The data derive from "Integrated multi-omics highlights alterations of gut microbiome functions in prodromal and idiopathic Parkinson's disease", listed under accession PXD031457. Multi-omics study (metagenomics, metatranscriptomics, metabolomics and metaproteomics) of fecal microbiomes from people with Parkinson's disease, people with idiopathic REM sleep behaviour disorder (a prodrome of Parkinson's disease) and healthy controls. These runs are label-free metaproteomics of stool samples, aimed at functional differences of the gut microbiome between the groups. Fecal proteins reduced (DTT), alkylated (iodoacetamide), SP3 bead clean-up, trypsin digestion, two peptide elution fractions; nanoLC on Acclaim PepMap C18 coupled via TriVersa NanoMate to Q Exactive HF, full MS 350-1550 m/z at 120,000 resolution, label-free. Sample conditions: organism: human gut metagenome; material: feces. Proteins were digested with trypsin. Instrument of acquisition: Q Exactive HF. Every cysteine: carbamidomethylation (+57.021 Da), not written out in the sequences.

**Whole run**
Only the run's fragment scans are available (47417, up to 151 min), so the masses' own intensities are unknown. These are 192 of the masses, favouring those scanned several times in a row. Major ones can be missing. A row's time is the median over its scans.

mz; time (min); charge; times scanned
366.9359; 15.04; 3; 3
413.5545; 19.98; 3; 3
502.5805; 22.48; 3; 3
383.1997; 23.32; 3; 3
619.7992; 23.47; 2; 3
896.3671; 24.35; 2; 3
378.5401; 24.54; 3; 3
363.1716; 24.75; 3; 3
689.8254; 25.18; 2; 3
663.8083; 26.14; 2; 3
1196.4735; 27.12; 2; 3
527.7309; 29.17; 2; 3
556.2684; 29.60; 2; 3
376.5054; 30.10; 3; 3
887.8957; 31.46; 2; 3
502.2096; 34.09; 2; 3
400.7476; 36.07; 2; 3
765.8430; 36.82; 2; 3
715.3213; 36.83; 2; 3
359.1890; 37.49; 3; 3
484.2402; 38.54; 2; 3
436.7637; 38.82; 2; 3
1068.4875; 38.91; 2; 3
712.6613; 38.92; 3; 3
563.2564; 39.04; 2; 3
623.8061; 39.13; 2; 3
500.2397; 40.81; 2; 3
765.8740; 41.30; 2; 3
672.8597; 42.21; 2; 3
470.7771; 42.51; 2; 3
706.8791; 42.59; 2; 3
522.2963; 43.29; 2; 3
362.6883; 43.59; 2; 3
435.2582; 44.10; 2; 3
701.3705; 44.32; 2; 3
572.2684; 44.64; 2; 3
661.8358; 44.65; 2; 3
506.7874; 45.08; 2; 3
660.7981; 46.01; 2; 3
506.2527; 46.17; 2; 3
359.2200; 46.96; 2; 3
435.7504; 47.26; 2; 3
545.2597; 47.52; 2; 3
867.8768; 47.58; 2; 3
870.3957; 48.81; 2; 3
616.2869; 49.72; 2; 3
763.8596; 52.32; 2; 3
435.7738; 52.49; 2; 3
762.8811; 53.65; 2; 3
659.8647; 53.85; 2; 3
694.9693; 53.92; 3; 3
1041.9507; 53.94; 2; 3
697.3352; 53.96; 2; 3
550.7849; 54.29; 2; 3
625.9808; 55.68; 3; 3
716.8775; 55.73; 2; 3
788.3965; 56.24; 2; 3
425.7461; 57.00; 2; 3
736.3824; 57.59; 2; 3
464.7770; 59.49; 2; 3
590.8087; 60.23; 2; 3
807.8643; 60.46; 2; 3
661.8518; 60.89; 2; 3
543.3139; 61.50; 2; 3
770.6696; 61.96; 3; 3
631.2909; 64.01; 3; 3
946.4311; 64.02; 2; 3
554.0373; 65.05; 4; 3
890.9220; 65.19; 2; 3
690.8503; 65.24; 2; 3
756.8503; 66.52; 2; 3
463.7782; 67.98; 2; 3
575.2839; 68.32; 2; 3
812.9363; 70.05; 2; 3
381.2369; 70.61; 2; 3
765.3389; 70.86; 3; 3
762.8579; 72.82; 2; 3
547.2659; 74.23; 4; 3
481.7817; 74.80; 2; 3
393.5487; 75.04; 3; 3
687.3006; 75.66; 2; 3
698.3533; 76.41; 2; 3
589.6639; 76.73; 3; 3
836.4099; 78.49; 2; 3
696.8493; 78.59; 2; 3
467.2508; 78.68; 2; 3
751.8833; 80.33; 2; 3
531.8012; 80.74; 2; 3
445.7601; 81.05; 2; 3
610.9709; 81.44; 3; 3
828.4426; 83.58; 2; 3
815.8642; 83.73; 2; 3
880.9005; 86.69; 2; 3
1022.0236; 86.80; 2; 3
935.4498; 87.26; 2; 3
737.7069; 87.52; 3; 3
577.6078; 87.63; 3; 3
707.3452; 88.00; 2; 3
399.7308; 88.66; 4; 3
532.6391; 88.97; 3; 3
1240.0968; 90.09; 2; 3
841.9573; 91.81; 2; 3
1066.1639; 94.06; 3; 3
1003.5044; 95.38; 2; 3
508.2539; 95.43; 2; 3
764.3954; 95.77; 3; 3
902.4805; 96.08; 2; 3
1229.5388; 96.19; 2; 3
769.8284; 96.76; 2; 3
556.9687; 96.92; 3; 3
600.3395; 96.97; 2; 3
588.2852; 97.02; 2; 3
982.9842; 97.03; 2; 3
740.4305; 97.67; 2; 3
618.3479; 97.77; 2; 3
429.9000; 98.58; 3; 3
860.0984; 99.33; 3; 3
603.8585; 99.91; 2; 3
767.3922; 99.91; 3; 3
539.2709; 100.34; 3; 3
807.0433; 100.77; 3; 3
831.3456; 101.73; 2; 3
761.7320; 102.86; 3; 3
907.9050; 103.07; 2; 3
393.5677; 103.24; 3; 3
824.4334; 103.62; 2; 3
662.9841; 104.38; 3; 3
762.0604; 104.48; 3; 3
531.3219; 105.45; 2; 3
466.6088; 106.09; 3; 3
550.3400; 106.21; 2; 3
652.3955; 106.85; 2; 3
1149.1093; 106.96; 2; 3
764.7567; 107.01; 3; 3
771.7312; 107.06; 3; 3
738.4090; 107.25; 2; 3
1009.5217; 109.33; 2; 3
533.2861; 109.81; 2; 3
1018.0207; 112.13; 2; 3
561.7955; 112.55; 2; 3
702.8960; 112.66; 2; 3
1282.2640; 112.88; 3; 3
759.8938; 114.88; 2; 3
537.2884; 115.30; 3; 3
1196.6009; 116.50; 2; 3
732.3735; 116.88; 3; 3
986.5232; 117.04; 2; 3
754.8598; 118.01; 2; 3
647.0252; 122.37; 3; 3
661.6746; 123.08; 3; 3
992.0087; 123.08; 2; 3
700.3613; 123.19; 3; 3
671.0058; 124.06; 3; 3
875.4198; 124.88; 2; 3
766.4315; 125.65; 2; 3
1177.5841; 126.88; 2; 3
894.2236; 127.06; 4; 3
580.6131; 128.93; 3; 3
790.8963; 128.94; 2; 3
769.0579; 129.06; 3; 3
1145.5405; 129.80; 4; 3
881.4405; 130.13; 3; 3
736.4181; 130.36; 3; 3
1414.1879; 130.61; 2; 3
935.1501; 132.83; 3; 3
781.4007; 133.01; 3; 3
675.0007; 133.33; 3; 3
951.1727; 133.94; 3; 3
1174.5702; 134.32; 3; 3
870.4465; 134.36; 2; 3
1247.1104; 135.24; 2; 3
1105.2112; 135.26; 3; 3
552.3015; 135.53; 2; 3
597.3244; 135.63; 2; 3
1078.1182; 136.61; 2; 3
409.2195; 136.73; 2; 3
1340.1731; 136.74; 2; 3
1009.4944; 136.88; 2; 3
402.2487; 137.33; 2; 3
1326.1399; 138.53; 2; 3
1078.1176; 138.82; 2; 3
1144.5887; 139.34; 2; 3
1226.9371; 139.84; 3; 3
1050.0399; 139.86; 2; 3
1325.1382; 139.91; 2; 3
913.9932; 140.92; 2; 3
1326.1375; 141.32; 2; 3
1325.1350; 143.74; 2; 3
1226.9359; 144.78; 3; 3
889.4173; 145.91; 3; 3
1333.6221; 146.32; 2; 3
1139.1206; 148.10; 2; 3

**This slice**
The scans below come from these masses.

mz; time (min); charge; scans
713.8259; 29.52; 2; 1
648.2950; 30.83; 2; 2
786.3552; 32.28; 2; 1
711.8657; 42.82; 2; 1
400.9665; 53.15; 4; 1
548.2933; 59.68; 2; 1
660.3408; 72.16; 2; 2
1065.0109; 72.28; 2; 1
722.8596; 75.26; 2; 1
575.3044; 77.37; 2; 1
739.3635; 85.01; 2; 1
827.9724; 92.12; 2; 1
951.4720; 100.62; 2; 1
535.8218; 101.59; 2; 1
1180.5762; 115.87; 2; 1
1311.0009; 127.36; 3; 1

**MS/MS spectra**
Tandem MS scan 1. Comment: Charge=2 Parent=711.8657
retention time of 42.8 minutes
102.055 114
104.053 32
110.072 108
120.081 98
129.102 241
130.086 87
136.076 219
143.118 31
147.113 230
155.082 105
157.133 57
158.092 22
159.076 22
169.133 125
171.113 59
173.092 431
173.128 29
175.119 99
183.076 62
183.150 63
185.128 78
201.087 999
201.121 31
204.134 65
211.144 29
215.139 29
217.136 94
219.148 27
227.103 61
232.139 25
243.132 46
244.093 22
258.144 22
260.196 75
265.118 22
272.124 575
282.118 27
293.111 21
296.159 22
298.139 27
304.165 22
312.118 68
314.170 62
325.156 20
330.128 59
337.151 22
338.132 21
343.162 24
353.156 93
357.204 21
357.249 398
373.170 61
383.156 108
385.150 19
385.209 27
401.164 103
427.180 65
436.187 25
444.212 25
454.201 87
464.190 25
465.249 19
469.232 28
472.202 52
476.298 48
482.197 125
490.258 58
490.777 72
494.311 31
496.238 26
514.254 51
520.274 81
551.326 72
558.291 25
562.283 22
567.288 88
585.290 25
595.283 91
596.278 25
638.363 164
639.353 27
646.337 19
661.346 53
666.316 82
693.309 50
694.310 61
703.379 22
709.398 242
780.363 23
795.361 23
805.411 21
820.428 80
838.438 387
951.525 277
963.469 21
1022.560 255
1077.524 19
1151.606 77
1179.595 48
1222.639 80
Fragment annotation: 147.11 is y1 +K, 260.20 is y2 +L, 357.25 is y3 +P, 494.31 is y4 +H, 551.33 is y5 +G, 638.36 is y6 +S, 709.40 is y7 +A, 838.44 is y8 +E, 951.53 is y9 +L, 1022.56 is y10 +A, 1151.61 is y11 +E, 1222.64 is y12 +A, 201.09 is b2 +AE, 272.12 is b3 +A, 401.16 is b4 +E, 472.20 is b5 +A, 585.29 is b6 +L, 129.10 is y1-H2O, 130.09 is y1-NH3, 476.30 is y4-H2O, 820.43 is y8-H2O, 183.08 is b2-H2O, 383.16 is b4-H2O, 173.09 is a2, 373.17 is a4, 157.13 is AL-CO internal, 159.08 is AS internal, 183.15 is PL-CO internal, 185.13 is AL internal, 211.14 is PL internal, 215.14 is LE-CO internal, 243.13 is LE internal, 282.12 is SGH internal, 296.16 is EAL-H2O internal, 312.12 is EAE-H2O internal, 314.17 is EAL internal, 330.13 is EAE internal, 353.16 is ASGH internal, 385.21 is AEAL internal, 102.06 is E immonium, 110.07 is H immonium
Sequences that fit:
- AEAEALEASGHPLK - very high, 99%

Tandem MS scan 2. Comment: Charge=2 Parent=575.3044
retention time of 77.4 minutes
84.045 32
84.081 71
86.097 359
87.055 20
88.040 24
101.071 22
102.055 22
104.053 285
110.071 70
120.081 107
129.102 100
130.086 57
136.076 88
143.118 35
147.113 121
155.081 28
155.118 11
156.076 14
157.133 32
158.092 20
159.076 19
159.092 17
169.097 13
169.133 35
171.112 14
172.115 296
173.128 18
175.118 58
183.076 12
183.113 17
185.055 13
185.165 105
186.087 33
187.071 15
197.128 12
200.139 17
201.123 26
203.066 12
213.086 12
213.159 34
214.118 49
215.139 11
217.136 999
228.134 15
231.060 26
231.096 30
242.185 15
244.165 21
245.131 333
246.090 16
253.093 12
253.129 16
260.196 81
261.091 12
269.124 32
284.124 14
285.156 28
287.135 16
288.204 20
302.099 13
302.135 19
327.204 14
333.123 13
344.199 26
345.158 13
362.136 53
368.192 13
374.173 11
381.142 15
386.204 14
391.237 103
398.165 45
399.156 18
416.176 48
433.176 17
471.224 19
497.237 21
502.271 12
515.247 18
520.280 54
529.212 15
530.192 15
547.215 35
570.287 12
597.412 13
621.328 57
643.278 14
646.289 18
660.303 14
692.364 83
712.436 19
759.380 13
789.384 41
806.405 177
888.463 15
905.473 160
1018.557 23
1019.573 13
Fragment annotation: 147.11 is y1 +K, 260.20 is y2 +L, 391.24 is y3 +M, 520.28 is y4 +E, 621.33 is y5 +T, 692.36 is y6 +A, 806.41 is y7 +N, 905.47 is y8 +V, 1018.56 is y9 +L, 245.13 is b2 +ML, 344.20 is b3 +V, 129.10 is y1-H2O, 130.09 is y1-NH3, 242.19 is y2-H2O, 502.27 is y4-H2O, 789.38 is y7-NH3, 217.14 is a2, 158.09 is NA-CO internal, 185.17 is LV-CO internal, 186.09 is NA internal, 213.09 is TE-H2O internal, 213.16 is LV internal, 214.12 is VN internal, 231.10 is TE internal, 261.09 is EM internal, 269.12 is NAT-H2O internal, 284.12 is ATE-H2O internal, 285.16 is VNA internal, 287.14 is NAT internal, 302.14 is ATE internal, 327.20 is LVN internal, 362.14 is TEM internal, 374.17 is EML internal, 386.20 is VNAT internal, 416.18 is NATE internal, 433.18 is ATEM internal, 84.05 is E-H2O immonium, 84.08 is K-NH3 immonium, 86.10 is L/I immonium, 87.06 is N immonium, 102.06 is E immonium, 104.05 is M immonium
Sequences that fit:
- MLVNATEMLK - very high, 99%

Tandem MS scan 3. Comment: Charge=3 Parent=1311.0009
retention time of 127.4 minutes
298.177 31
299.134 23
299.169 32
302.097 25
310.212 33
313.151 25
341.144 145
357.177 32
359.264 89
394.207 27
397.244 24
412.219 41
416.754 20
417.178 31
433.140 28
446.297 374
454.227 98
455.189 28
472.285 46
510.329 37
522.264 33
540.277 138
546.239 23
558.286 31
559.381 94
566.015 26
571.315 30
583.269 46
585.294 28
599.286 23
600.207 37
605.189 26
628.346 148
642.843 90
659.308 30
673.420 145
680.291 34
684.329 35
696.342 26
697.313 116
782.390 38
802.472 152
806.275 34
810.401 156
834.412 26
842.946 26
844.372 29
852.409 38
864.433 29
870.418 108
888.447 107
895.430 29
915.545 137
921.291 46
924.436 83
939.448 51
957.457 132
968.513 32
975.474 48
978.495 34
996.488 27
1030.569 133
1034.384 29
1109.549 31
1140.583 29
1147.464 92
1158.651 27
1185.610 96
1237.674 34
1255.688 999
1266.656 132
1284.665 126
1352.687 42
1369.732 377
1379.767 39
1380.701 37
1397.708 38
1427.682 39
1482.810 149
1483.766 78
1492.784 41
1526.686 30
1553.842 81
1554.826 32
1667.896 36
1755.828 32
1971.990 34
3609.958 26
Fragment annotation: 359.26 is y3 +VLK, 446.30 is y4 +S, 559.38 is y5 +I, 673.42 is y6 +N, 802.47 is y7 +E, 915.55 is y8 +I, 1030.57 is y9 +D, 1158.65 is y10 +Q, 1255.69 is y11 +P, 628.35 is y11++, 1369.73 is y12 +N, 1482.81 is y13 +L, 1553.84 is y14 +A, 1667.90 is y15 +N, 558.29 is b7, 888.45 is b11, 975.47 is b12 +S, 1185.61 is b14 +PL, 1284.67 is b15 +V, 571.32 is y10-NH3++, 1237.67 is y11-H2O, 1352.69 is y12-NH3, 299.13 is b4-H2O, 412.22 is b5-H2O, 540.28 is b7-H2O, 684.33 is b9-H2O, 870.42 is b11-H2O, 957.46 is b12-H2O, 1266.66 is b15-H2O, 1379.77 is b16-H2O, 298.18 is SPL internal, 299.17 is NAL internal, 302.10 is EGD internal, 310.21 is PLV internal, 341.14 is PQD internal, 357.18 is QDI internal, 397.24 is VSPL internal, 433.14 is EGDM internal, 454.23 is PQDI internal, 455.19 is NPQD internal, 583.27 is PQDIE internal, 697.31 is PQDIEN internal
Sequences that fit:
- GTGTIGAGSSVSPLVLIDGM[+15.9949]EGDMNALNPQDIENISVLK at M+2 - low, 50%
- GTGTIGAGSSVSPLVLIDGMEGDM[+15.9949]NALNPQDIENISVLK at M+2 - low, 40%

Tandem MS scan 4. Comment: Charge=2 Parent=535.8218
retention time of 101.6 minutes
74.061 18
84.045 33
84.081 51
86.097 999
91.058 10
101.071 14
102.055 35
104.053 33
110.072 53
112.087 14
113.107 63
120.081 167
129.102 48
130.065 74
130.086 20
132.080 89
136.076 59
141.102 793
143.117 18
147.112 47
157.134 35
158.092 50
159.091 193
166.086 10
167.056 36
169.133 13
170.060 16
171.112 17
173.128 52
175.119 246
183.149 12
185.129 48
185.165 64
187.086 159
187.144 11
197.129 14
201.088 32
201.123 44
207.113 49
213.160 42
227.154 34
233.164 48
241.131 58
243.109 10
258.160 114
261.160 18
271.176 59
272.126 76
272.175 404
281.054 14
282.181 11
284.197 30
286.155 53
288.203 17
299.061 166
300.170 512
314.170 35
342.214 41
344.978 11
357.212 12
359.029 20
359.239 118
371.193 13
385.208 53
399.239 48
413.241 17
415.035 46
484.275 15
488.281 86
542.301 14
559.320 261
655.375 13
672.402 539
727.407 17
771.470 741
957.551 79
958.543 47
Fragment annotation: 175.12 is y1 +R, 288.20 is y2 +L, 359.24 is y3 +A, 488.28 is y4 +E, 559.32 is y5 +A, 672.40 is y6 +I, 771.47 is y7 +V, 957.55 is y8 +W, 300.17 is b2 +IW, 399.24 is b3 +V, 158.09 is y1-NH3, 271.18 is y2-NH3, 342.21 is y3-NH3, 655.38 is y6-NH3, 272.18 is a2, 157.13 is IA-CO internal, 185.13 is IA internal, 185.17 is VI-CO internal, 201.09 is AE internal, 213.16 is VI internal, 258.16 is WV-CO internal, 272.13 is AEA internal, 284.20 is VIA internal, 286.16 is WV internal, 314.17 is IAE internal, 385.21 is IAEA internal, 413.24 is VIAE internal, 84.05 is E-H2O immonium, 86.10 is L/I immonium, 102.06 is E immonium, 112.09 is R-NH3 immonium, 159.09 is W immonium
Sequences that fit:
- IWVIAEALR - very high, 99%

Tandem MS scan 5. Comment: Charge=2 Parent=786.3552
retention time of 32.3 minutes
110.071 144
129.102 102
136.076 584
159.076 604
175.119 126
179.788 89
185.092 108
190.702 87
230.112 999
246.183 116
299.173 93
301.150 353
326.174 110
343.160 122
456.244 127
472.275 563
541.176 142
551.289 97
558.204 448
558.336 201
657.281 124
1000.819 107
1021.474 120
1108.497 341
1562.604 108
Fragment annotation: 558.20 is y5, 657.28 is y6 +V, 1021.47 is y10, 1108.50 is y11 +S, 159.08 is b2 +TG, 230.11 is b3 +A, 301.15 is b4 +A, 541.18 is y5-NH3, 110.07 is H immonium, 136.08 is Y immonium
Sequences that fit:
- TGAAYSGGHIVHGCAN - high, 90%

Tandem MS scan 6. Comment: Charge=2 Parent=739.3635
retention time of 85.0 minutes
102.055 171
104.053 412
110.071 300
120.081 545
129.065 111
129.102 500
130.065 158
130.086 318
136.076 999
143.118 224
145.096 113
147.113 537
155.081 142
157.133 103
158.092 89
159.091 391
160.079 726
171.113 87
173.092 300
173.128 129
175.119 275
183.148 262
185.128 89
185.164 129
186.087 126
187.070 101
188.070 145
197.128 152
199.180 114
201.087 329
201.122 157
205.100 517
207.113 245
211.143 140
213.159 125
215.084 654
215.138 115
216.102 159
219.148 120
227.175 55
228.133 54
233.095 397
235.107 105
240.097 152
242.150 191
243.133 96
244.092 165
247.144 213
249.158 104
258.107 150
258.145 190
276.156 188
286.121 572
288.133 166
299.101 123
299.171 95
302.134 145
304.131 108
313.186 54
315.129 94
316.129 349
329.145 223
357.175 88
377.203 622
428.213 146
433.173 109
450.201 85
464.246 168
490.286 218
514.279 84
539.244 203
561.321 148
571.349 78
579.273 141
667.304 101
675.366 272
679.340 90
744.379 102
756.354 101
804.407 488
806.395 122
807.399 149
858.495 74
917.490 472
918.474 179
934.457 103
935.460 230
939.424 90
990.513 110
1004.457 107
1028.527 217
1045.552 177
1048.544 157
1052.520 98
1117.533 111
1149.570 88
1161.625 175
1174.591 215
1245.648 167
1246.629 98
Fragment annotation: 147.11 is y1 +K, 276.16 is y2 +E, 377.20 is y3 +T, 490.29 is y4 +I, 561.32 is y5 +A, 675.37 is y6 +N, 804.41 is y7 +E, 917.49 is y8 +L, 1045.55 is y9 +Q, 1174.59 is y10 +E, 233.10 is b2 +MT, 304.13 is b3 +A, 433.17 is b4 +E, 129.10 is y1-H2O, 130.09 is y1-NH3, 258.15 is y2-H2O, 1028.53 is y9-NH3, 514.28 is y9-H2O++, 215.08 is b2-H2O, 286.12 is b3-H2O, 205.10 is a2, 299.17 is NAI internal, 302.13 is TAE internal, 315.13 is ENA internal, 329.15 is AEQ internal, 357.18 is LEN internal, 428.21 is LENA internal, 102.06 is E immonium, 104.05 is M immonium
Sequences that fit:
- MTAEQLENAITEK - very high, 99%

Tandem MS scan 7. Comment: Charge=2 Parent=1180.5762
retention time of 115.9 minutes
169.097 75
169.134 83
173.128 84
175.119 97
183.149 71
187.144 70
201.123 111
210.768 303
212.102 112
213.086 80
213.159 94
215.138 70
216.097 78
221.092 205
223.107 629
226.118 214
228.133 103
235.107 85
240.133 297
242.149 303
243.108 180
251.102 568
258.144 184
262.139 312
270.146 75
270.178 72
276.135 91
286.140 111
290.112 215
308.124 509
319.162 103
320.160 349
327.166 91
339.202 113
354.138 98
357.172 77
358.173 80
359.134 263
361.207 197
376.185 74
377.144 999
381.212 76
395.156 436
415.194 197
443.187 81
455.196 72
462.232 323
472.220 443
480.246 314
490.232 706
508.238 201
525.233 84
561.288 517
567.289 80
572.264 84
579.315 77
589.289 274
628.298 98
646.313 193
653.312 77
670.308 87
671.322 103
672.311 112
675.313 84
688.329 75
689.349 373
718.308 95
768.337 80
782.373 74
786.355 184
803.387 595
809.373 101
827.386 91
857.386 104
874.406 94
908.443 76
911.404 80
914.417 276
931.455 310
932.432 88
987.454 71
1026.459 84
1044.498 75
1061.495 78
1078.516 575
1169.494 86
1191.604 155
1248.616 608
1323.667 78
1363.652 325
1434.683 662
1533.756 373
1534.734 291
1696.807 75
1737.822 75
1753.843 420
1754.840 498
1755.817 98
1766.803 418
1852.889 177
Fragment annotation: 262.14 is y2 +DK, 361.21 is y3 +V, 561.29 is y5 +AE, 689.35 is y6 +Q, 803.39 is y7 +N, 931.46 is y8 +Q, 1078.52 is y9 +F, 1191.60 is y10 +I, 1248.62 is y11 +G, 1363.65 is y12 +D, 1434.68 is y13 +A, 1533.76 is y14 +V, 1696.81 is y15 +Y, 1753.84 is y16 +G, 1852.89 is y17 +V, 251.10 is b2 +SY, 308.12 is b3 +G, 395.16 is b4 +S, 508.24 is b5 +I, 827.39 is b8 +VGY, 672.31 is y6-NH3, 786.36 is y7-NH3, 914.42 is y8-NH3, 1061.50 is y9-NH3, 290.11 is b3-H2O, 377.14 is b4-H2O, 490.23 is b5-H2O, 589.29 is b6-H2O, 646.31 is b7-H2O, 809.37 is b8-H2O, 908.44 is b9-H2O, 223.11 is a2, 480.25 is a5, 173.13 is SI-CO internal, 201.12 is SI internal, 213.16 is IV internal, 221.09 is YG internal, 240.13 is GSI-H2O internal, 243.11 is QN internal, 258.14 is GSI internal, 276.14 is FQ internal, 286.14 is VAD internal, 320.16 is VGY internal, 443.19 is NQAE internal, 1754.84 is y16 isotope
Sequences that fit:
- SYGSIVGYVADGIFQNQAEVDK - very high, 99%

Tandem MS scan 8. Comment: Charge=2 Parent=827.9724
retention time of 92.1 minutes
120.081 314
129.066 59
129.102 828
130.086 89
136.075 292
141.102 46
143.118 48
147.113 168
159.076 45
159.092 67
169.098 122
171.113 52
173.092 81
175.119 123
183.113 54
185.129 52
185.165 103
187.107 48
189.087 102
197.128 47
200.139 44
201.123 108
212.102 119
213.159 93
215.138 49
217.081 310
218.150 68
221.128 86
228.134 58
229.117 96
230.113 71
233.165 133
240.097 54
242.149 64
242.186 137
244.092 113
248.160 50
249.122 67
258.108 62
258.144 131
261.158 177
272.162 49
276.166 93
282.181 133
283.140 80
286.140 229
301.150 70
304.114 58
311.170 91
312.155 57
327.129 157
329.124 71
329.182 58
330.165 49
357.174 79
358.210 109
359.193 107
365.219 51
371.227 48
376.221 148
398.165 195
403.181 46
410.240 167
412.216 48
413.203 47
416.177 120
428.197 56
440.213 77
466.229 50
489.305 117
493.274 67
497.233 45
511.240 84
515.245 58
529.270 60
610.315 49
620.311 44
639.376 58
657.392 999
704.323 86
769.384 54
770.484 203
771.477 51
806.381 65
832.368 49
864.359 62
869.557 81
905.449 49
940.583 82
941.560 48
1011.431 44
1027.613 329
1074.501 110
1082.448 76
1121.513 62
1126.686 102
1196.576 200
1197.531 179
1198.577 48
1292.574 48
Fragment annotation: 147.11 is y1 +K, 248.16 is y2 +T, 376.22 is y3 +Q, 489.31 is y4 +I, 657.39 is y6 +PA, 770.48 is y7 +I, 869.56 is y8 +V, 940.58 is y9 +A, 1027.61 is y10 +S, 1126.69 is y11 +V, 229.12 is b2 +LD, 286.14 is b3 +G, 357.17 is b4 +A, 529.27 is b6 +TA, 129.10 is y1-H2O, 130.09 is y1-NH3, 358.21 is y3-H2O, 359.19 is y3-NH3, 639.38 is y6-H2O, 440.21 is b5-H2O, 610.32 is b7-H2O, 201.12 is a2, 258.14 is a3, 329.18 is a4, 212.10 is GAT-H2O internal, 230.11 is GAT internal, 244.09 is DGA internal, 272.16 is TAV internal, 282.18 is IPA internal, 301.15 is GATA internal, 371.23 is SAVI internal, 410.24 is PAIQ internal
Sequences that fit:
- LDGATAVSAVIPAIQTK - very high, 99%

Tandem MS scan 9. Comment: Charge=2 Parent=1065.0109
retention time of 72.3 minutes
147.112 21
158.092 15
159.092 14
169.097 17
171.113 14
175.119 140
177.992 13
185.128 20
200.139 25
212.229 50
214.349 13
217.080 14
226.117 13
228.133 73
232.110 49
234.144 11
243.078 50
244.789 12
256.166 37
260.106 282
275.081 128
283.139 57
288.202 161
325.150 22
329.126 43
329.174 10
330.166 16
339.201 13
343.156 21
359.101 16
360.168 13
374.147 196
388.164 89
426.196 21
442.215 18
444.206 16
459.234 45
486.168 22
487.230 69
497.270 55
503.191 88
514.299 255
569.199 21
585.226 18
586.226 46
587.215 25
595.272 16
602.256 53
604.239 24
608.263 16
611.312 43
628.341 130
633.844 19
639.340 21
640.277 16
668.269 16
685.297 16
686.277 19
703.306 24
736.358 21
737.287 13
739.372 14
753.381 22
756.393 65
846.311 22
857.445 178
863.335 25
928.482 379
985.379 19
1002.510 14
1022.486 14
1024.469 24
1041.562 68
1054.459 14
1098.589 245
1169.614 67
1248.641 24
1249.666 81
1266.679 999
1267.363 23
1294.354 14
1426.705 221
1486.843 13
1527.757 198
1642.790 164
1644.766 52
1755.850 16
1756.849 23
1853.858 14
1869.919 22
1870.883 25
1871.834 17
Fragment annotation: 175.12 is y1 +R, 288.20 is y2 +L, 514.30 is y4 +PE, 628.34 is y5 +N, 756.39 is y6 +Q, 857.45 is y7 +T, 928.48 is y8 +A, 1041.56 is y9 +I, 1098.59 is y10 +G, 1169.61 is y11 +A, 1266.68 is y12 +P, 633.84 is y12++, 1426.71 is y13 +C, 1527.76 is y14 +T, 1642.79 is y15 +D, 1755.85 is y16 +L, 1869.92 is y17 +N, 260.11 is b2 +VC, 374.15 is b3 +N, 487.23 is b4 +L, 602.26 is b5 +D, 703.31 is b6 +T, 863.34 is b7 +C, 158.09 is y1-NH3, 497.27 is y4-NH3, 611.31 is y5-NH3, 739.37 is y6-NH3, 1249.67 is y12-NH3, 585.23 is b5-NH3, 685.30 is b6-H2O, 686.28 is b6-NH3, 846.31 is b7-NH3, 232.11 is a2, 459.23 is a4, 169.10 is PA internal, 171.11 is GI internal, 185.13 is IA internal, 200.14 is NL-CO internal, 217.08 is DT internal, 226.12 is PAG internal, 228.13 is NL internal, 275.08 is CN internal, 329.13 is CPA internal, 330.17 is LDT internal, 339.20 is PAGI internal, 388.16 is CNL internal, 444.21 is NLDT internal, 503.19 is CNLD internal, 1756.85 is y16 isotope
Sequences that fit:
- VCNLDTCPAGIATQNPELR - very high, 99%

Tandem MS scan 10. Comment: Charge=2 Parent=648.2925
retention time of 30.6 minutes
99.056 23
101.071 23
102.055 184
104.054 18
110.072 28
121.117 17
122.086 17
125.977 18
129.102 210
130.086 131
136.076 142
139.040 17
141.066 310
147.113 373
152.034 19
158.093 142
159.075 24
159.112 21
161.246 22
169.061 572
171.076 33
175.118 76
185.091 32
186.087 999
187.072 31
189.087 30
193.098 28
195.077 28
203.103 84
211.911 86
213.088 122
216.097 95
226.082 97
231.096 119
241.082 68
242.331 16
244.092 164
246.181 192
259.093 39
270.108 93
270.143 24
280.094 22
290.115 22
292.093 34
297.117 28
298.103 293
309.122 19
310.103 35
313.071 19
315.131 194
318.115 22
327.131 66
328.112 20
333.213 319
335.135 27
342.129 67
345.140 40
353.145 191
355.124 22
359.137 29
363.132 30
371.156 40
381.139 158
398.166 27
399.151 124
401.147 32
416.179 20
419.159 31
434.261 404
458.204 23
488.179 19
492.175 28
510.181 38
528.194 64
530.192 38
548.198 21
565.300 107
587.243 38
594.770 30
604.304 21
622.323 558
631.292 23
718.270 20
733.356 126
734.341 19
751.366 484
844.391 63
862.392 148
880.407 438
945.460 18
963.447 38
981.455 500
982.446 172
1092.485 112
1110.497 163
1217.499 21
Fragment annotation: 147.11 is y1 +K, 246.18 is y2 +V, 333.21 is y3 +S, 434.26 is y4 +T, 565.30 is y5 +M, 622.32 is y6 +G, 751.37 is y7 +E, 880.41 is y8 +E, 981.46 is y9 +T, 1110.50 is y10 +E, 186.09 is b2 +AN, 315.13 is b3 +E, 416.18 is b4 +T, 129.10 is y1-H2O, 130.09 is y1-NH3, 733.36 is y7-H2O, 734.34 is y7-NH3, 862.39 is y8-H2O, 963.45 is y9-H2O, 1092.49 is y10-H2O, 169.06 is b2-NH3, 297.12 is b3-H2O, 298.10 is b3-NH3, 398.17 is b4-H2O, 399.15 is b4-NH3, 528.19 is b5-NH3, 158.09 is a2, 159.08 is EG-CO internal, 171.08 is TS-H2O internal, 187.07 is EG internal, 189.09 is TS internal, 203.10 is ET-CO internal, 213.09 is ET-H2O internal, 216.10 is NE-CO internal, 226.08 is NE-H2O internal, 231.10 is ET internal, 241.08 is EE-H2O internal, 244.09 is NE internal, 259.09 is EE internal, 290.12 is GMT internal, 327.13 is NET-H2O internal, 345.14 is NET internal, 419.16 is EGMT internal, 102.06 is E immonium, 104.05 is M immonium
Sequences that fit:
- ANETEEGMTSVK - very high, 99%

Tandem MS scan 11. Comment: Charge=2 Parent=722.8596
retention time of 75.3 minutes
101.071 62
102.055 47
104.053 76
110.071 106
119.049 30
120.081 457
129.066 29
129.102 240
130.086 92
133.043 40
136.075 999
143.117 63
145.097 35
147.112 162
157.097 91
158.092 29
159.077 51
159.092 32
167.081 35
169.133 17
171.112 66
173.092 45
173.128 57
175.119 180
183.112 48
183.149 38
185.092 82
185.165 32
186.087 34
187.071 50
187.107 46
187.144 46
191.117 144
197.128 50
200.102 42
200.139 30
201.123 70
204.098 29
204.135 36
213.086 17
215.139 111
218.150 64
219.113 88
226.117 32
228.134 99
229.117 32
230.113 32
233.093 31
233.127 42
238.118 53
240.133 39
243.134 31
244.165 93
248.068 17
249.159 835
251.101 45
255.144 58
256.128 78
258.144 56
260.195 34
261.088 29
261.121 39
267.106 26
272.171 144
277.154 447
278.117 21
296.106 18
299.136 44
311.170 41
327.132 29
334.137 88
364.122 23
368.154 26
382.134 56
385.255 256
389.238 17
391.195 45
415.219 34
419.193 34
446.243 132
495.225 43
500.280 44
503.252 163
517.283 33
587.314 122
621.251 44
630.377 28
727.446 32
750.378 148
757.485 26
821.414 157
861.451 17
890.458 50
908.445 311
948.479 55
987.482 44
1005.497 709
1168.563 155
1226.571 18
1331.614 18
Fragment annotation: 175.12 is y1 +R, 272.17 is y2 +P, 385.26 is y3 +I, 500.28 is y4 +D, 587.31 is y5 +S, 750.38 is y6 +Y, 821.41 is y7 +A, 908.45 is y8 +S, 1005.50 is y9 +P, 503.25 is y9++, 1168.56 is y10 +Y, 1331.61 is y11 +Y, 277.15 is b2 +IY, 158.09 is y1-NH3, 255.14 is y2-NH3, 987.48 is y9-H2O, 249.16 is a2, 157.10 is PS-CO internal, 159.08 is SA internal, 167.08 is PS-H2O internal, 185.09 is PS internal, 201.12 is DI-CO internal, 229.12 is DI internal, 233.09 is YS-H2O internal, 233.13 is YP-CO internal, 238.12 is PSA-H2O internal, 251.10 is YS internal, 256.13 is PSA internal, 261.12 is YP internal, 299.14 is YY-CO internal, 327.13 is YY internal, 419.19 is YPSA internal, 621.25 is PSAYSD internal, 136.08 is Y immonium
Sequences that fit:
- IYYPSAYSDIPR - very high, 99%

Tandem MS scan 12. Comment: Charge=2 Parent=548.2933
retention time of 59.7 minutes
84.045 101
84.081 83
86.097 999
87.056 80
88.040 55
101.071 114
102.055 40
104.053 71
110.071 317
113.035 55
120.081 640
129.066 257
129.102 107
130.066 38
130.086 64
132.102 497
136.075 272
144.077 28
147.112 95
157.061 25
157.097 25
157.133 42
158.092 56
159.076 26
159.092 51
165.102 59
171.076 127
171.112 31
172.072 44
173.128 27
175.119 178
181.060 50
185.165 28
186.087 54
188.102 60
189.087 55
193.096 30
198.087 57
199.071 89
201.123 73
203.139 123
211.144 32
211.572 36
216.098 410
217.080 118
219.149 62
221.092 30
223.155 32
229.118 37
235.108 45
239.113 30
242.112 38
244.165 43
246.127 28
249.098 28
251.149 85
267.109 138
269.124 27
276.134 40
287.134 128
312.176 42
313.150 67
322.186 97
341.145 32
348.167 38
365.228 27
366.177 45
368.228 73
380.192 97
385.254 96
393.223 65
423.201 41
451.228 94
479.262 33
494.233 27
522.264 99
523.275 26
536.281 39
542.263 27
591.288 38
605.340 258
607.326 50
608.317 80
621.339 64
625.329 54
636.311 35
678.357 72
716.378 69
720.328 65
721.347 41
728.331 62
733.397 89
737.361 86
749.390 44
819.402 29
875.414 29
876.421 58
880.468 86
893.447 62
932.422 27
Fragment annotation: 132.10 is y1 +L, 203.14 is y2 +A, 625.33 is y6, 216.10 is b2 +TN, 287.13 is b3 +A, 608.32 is b6 +ALH, 737.36 is b7 +E, 893.45 is b9 +VG, 198.09 is b2-H2O, 199.07 is b2-NH3, 269.12 is b3-H2O, 341.15 is b4-NH3, 591.29 is b6-NH3, 720.33 is b7-NH3, 819.40 is b8-NH3, 876.42 is b9-NH3, 188.10 is a2, 322.19 is ALH internal, 348.17 is HEV-H2O internal, 366.18 is HEV internal, 380.19 is LHE internal, 393.22 is AALH internal, 423.20 is HEVG internal, 451.23 is ALHE internal, 479.26 is LHEV internal, 84.05 is E-H2O immonium, 86.10 is L/I immonium, 87.06 is N immonium, 102.06 is E immonium, 110.07 is H immonium
Sequences that fit:
- TNAALHEVGAL - very high, 99%

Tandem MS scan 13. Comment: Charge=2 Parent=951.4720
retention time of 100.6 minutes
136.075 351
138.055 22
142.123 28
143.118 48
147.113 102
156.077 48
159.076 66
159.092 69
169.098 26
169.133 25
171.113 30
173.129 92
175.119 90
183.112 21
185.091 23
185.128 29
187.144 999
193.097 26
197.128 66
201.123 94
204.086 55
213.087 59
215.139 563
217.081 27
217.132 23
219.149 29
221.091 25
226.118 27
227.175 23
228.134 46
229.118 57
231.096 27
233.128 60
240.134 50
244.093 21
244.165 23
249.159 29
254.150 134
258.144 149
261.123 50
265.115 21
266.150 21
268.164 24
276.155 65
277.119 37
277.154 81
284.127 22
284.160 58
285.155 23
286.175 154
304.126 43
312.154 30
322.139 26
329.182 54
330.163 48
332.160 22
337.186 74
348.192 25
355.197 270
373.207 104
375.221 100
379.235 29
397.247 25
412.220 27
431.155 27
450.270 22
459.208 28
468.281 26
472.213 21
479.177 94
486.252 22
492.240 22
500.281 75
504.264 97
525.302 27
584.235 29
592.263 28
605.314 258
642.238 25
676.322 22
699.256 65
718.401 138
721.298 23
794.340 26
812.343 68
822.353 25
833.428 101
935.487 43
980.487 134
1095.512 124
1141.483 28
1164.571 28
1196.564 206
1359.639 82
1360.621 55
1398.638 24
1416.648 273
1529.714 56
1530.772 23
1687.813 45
Fragment annotation: 147.11 is y1 +K, 276.16 is y2 +E, 375.22 is y3 +V, 504.26 is y4 +E, 605.31 is y5 +T, 718.40 is y6 +I, 833.43 is y7 +D, 980.49 is y8 +F, 1095.51 is y9 +D, 1196.56 is y10 +T, 1359.64 is y11 +Y, 1416.65 is y12 +G, 1529.71 is y13 +L, 1687.81 is y15 +AS, 215.14 is b2 +TI, 286.18 is b3 +A, 373.21 is b4 +S, 258.14 is y2-H2O, 486.25 is y4-H2O, 1398.64 is y12-H2O, 197.13 is b2-H2O, 268.16 is b3-H2O, 355.20 is b4-H2O, 468.28 is b5-H2O, 525.30 is b6-H2O, 187.14 is a2, 143.12 is LG-CO internal, 159.08 is AS internal, 171.11 is LG internal, 173.13 is SL-CO internal, 183.11 is SL-H2O internal, 185.13 is IA internal, 193.10 is GY-CO internal, 201.12 is SL internal, 213.09 is TE-H2O internal, 217.08 is TD internal, 221.09 is GY internal, 229.12 is DI internal, 231.10 is TE internal, 265.12 is YT internal, 304.13 is GYT-H2O internal, 312.15 is DIT-H2O internal, 322.14 is GYT internal, 329.18 is ASLG internal, 330.16 is DIT internal, 459.21 is DITE internal, 479.18 is TDFD internal, 136.08 is Y immonium
Sequences that fit:
- TIASLGYTDFDITEVEK - very high, 99%

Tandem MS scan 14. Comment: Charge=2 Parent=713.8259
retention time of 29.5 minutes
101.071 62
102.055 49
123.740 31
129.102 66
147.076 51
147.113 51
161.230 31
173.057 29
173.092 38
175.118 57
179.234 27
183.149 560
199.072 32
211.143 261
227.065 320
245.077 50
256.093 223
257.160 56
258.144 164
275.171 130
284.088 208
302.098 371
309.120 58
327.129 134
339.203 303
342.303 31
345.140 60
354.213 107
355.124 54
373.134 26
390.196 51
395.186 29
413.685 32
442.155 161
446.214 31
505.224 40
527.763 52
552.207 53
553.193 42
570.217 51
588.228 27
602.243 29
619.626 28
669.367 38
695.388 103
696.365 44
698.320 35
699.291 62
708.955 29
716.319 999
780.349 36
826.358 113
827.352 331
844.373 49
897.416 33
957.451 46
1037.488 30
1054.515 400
Fragment annotation: 147.11 is y1 +K, 275.17 is y2 +Q, 390.20 is y3 +D, 505.22 is y4 +D, 716.32 is y6 +PN, 844.37 is y7 +Q, 957.45 is y8 +I, 1054.52 is y9 +P, 527.76 is y9++, 245.08 is b2 +ED, 302.10 is b3 +G, 373.13 is b4 +A, 129.10 is y1-H2O, 257.16 is y2-H2O, 258.14 is y2-NH3, 602.24 is y5-NH3, 699.29 is y6-NH3, 826.36 is y7-H2O, 827.35 is y7-NH3, 413.69 is y7-H2O++, 1037.49 is y9-NH3, 227.07 is b2-H2O, 284.09 is b3-H2O, 355.12 is b4-H2O, 102.06 is a1, 345.14 is a4, 173.06 is DG internal, 183.15 is PI-CO internal, 211.14 is PI internal, 327.13 is PND internal, 339.20 is PIQ internal, 442.16 is PNDD internal, 570.22 is PNDDQ internal, 101.07 is Q immonium
Sequences that fit:
- EDGAPIQPNDDQK - very high, 99%

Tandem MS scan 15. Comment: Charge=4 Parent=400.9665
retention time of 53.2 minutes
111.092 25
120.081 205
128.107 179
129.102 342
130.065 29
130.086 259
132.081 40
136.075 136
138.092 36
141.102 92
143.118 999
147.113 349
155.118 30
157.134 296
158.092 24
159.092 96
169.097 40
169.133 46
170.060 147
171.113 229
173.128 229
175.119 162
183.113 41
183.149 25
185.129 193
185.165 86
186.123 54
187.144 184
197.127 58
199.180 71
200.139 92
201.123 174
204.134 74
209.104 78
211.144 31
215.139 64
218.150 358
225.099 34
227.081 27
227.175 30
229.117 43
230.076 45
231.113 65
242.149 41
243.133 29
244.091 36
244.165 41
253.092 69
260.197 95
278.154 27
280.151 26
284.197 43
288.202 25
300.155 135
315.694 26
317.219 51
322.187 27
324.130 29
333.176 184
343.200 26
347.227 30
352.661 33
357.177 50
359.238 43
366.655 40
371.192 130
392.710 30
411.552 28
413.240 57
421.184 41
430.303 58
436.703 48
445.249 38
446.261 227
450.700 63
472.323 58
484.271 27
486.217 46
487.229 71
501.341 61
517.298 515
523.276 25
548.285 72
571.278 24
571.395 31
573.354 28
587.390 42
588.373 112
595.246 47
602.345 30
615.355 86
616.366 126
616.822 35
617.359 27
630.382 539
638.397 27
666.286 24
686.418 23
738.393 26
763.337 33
Fragment annotation: 147.11 is y1 +K, 260.20 is y2 +L, 317.22 is y3 +G, 430.30 is y4 +L, 501.34 is y5 +A, 638.40 is y6 +H, 548.29 is y10++, 616.82 is y11++ +H, 411.55 is y11+++, 201.12 is b2 +VT, 129.10 is y1-H2O, 130.09 is y1-NH3, 183.11 is b2-H2O, 173.13 is a2
Sequences that fit:
- VTPAHDINDHALGLK - very high, 99%

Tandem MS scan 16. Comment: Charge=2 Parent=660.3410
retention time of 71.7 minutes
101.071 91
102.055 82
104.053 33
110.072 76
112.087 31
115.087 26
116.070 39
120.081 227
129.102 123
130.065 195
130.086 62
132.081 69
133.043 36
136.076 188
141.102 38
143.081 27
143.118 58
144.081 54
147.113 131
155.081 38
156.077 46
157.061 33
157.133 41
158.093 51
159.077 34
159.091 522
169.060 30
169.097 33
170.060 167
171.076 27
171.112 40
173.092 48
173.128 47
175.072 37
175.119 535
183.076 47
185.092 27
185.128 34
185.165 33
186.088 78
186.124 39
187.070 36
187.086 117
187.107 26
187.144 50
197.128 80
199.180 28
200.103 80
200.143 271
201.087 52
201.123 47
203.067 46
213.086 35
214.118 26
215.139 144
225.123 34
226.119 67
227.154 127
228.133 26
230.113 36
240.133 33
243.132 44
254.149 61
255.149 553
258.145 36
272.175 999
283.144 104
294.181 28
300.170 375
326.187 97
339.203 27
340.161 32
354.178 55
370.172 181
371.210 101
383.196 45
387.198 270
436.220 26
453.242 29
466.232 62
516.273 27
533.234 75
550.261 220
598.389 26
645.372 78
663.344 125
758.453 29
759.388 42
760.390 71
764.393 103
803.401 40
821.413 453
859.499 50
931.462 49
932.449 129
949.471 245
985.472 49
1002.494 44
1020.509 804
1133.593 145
Fragment annotation: 175.12 is y1 +R, 387.20 is y3 +PD, 550.26 is y4 +Y, 663.34 is y5 +I, 764.39 is y6 +T, 821.41 is y7 +G, 949.47 is y8 +Q, 1020.51 is y9 +A, 1133.59 is y10 +L, 300.17 is b2 +WL, 371.21 is b3 +A, 158.09 is y1-NH3, 370.17 is y3-NH3, 533.23 is y4-NH3, 803.40 is y7-H2O, 931.46 is y8-H2O, 932.45 is y8-NH3, 466.23 is y8-H2O++, 1002.49 is y9-H2O, 272.18 is a2, 157.13 is LA-CO internal, 159.08 is GT internal, 185.09 is PD-CO internal, 185.13 is LA internal, 186.09 is QG internal, 187.14 is TI-CO internal, 197.13 is TI-H2O internal, 200.10 is AQ internal, 213.09 is PD internal, 215.14 is TI internal, 101.07 is Q immonium, 112.09 is R-NH3 immonium, 136.08 is Y immonium, 159.09 is W immonium
Sequences that fit:
- WLAQGTIYPDR - very high, 99%

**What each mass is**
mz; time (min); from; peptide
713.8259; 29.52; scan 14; EDGAPIQPNDDQK
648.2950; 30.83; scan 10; ANETEEGMTSVK
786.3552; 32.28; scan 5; TGAAYSGGHIVHGCAN
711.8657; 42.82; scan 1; AEAEALEASGHPLK
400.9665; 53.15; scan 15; VTPAHDINDHALGLK
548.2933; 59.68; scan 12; TNAALHEVGAL
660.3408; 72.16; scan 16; WLAQGTIYPDR
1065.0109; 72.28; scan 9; VCNLDTCPAGIATQNPELR
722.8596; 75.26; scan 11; IYYPSAYSDIPR
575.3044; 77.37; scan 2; MLVNATEMLK
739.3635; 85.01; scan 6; MTAEQLENAITEK
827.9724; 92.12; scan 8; LDGATAVSAVIPAIQTK
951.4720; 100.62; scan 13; TIASLGYTDFDITEVEK
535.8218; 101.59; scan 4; IWVIAEALR
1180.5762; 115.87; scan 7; SYGSIVGYVADGIFQNQAEVDK
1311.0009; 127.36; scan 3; GTGTIGAGSSVSPLVLIDGM[+15.9949]EGDMNALNPQDIENISVLK at M+2 (site uncertain)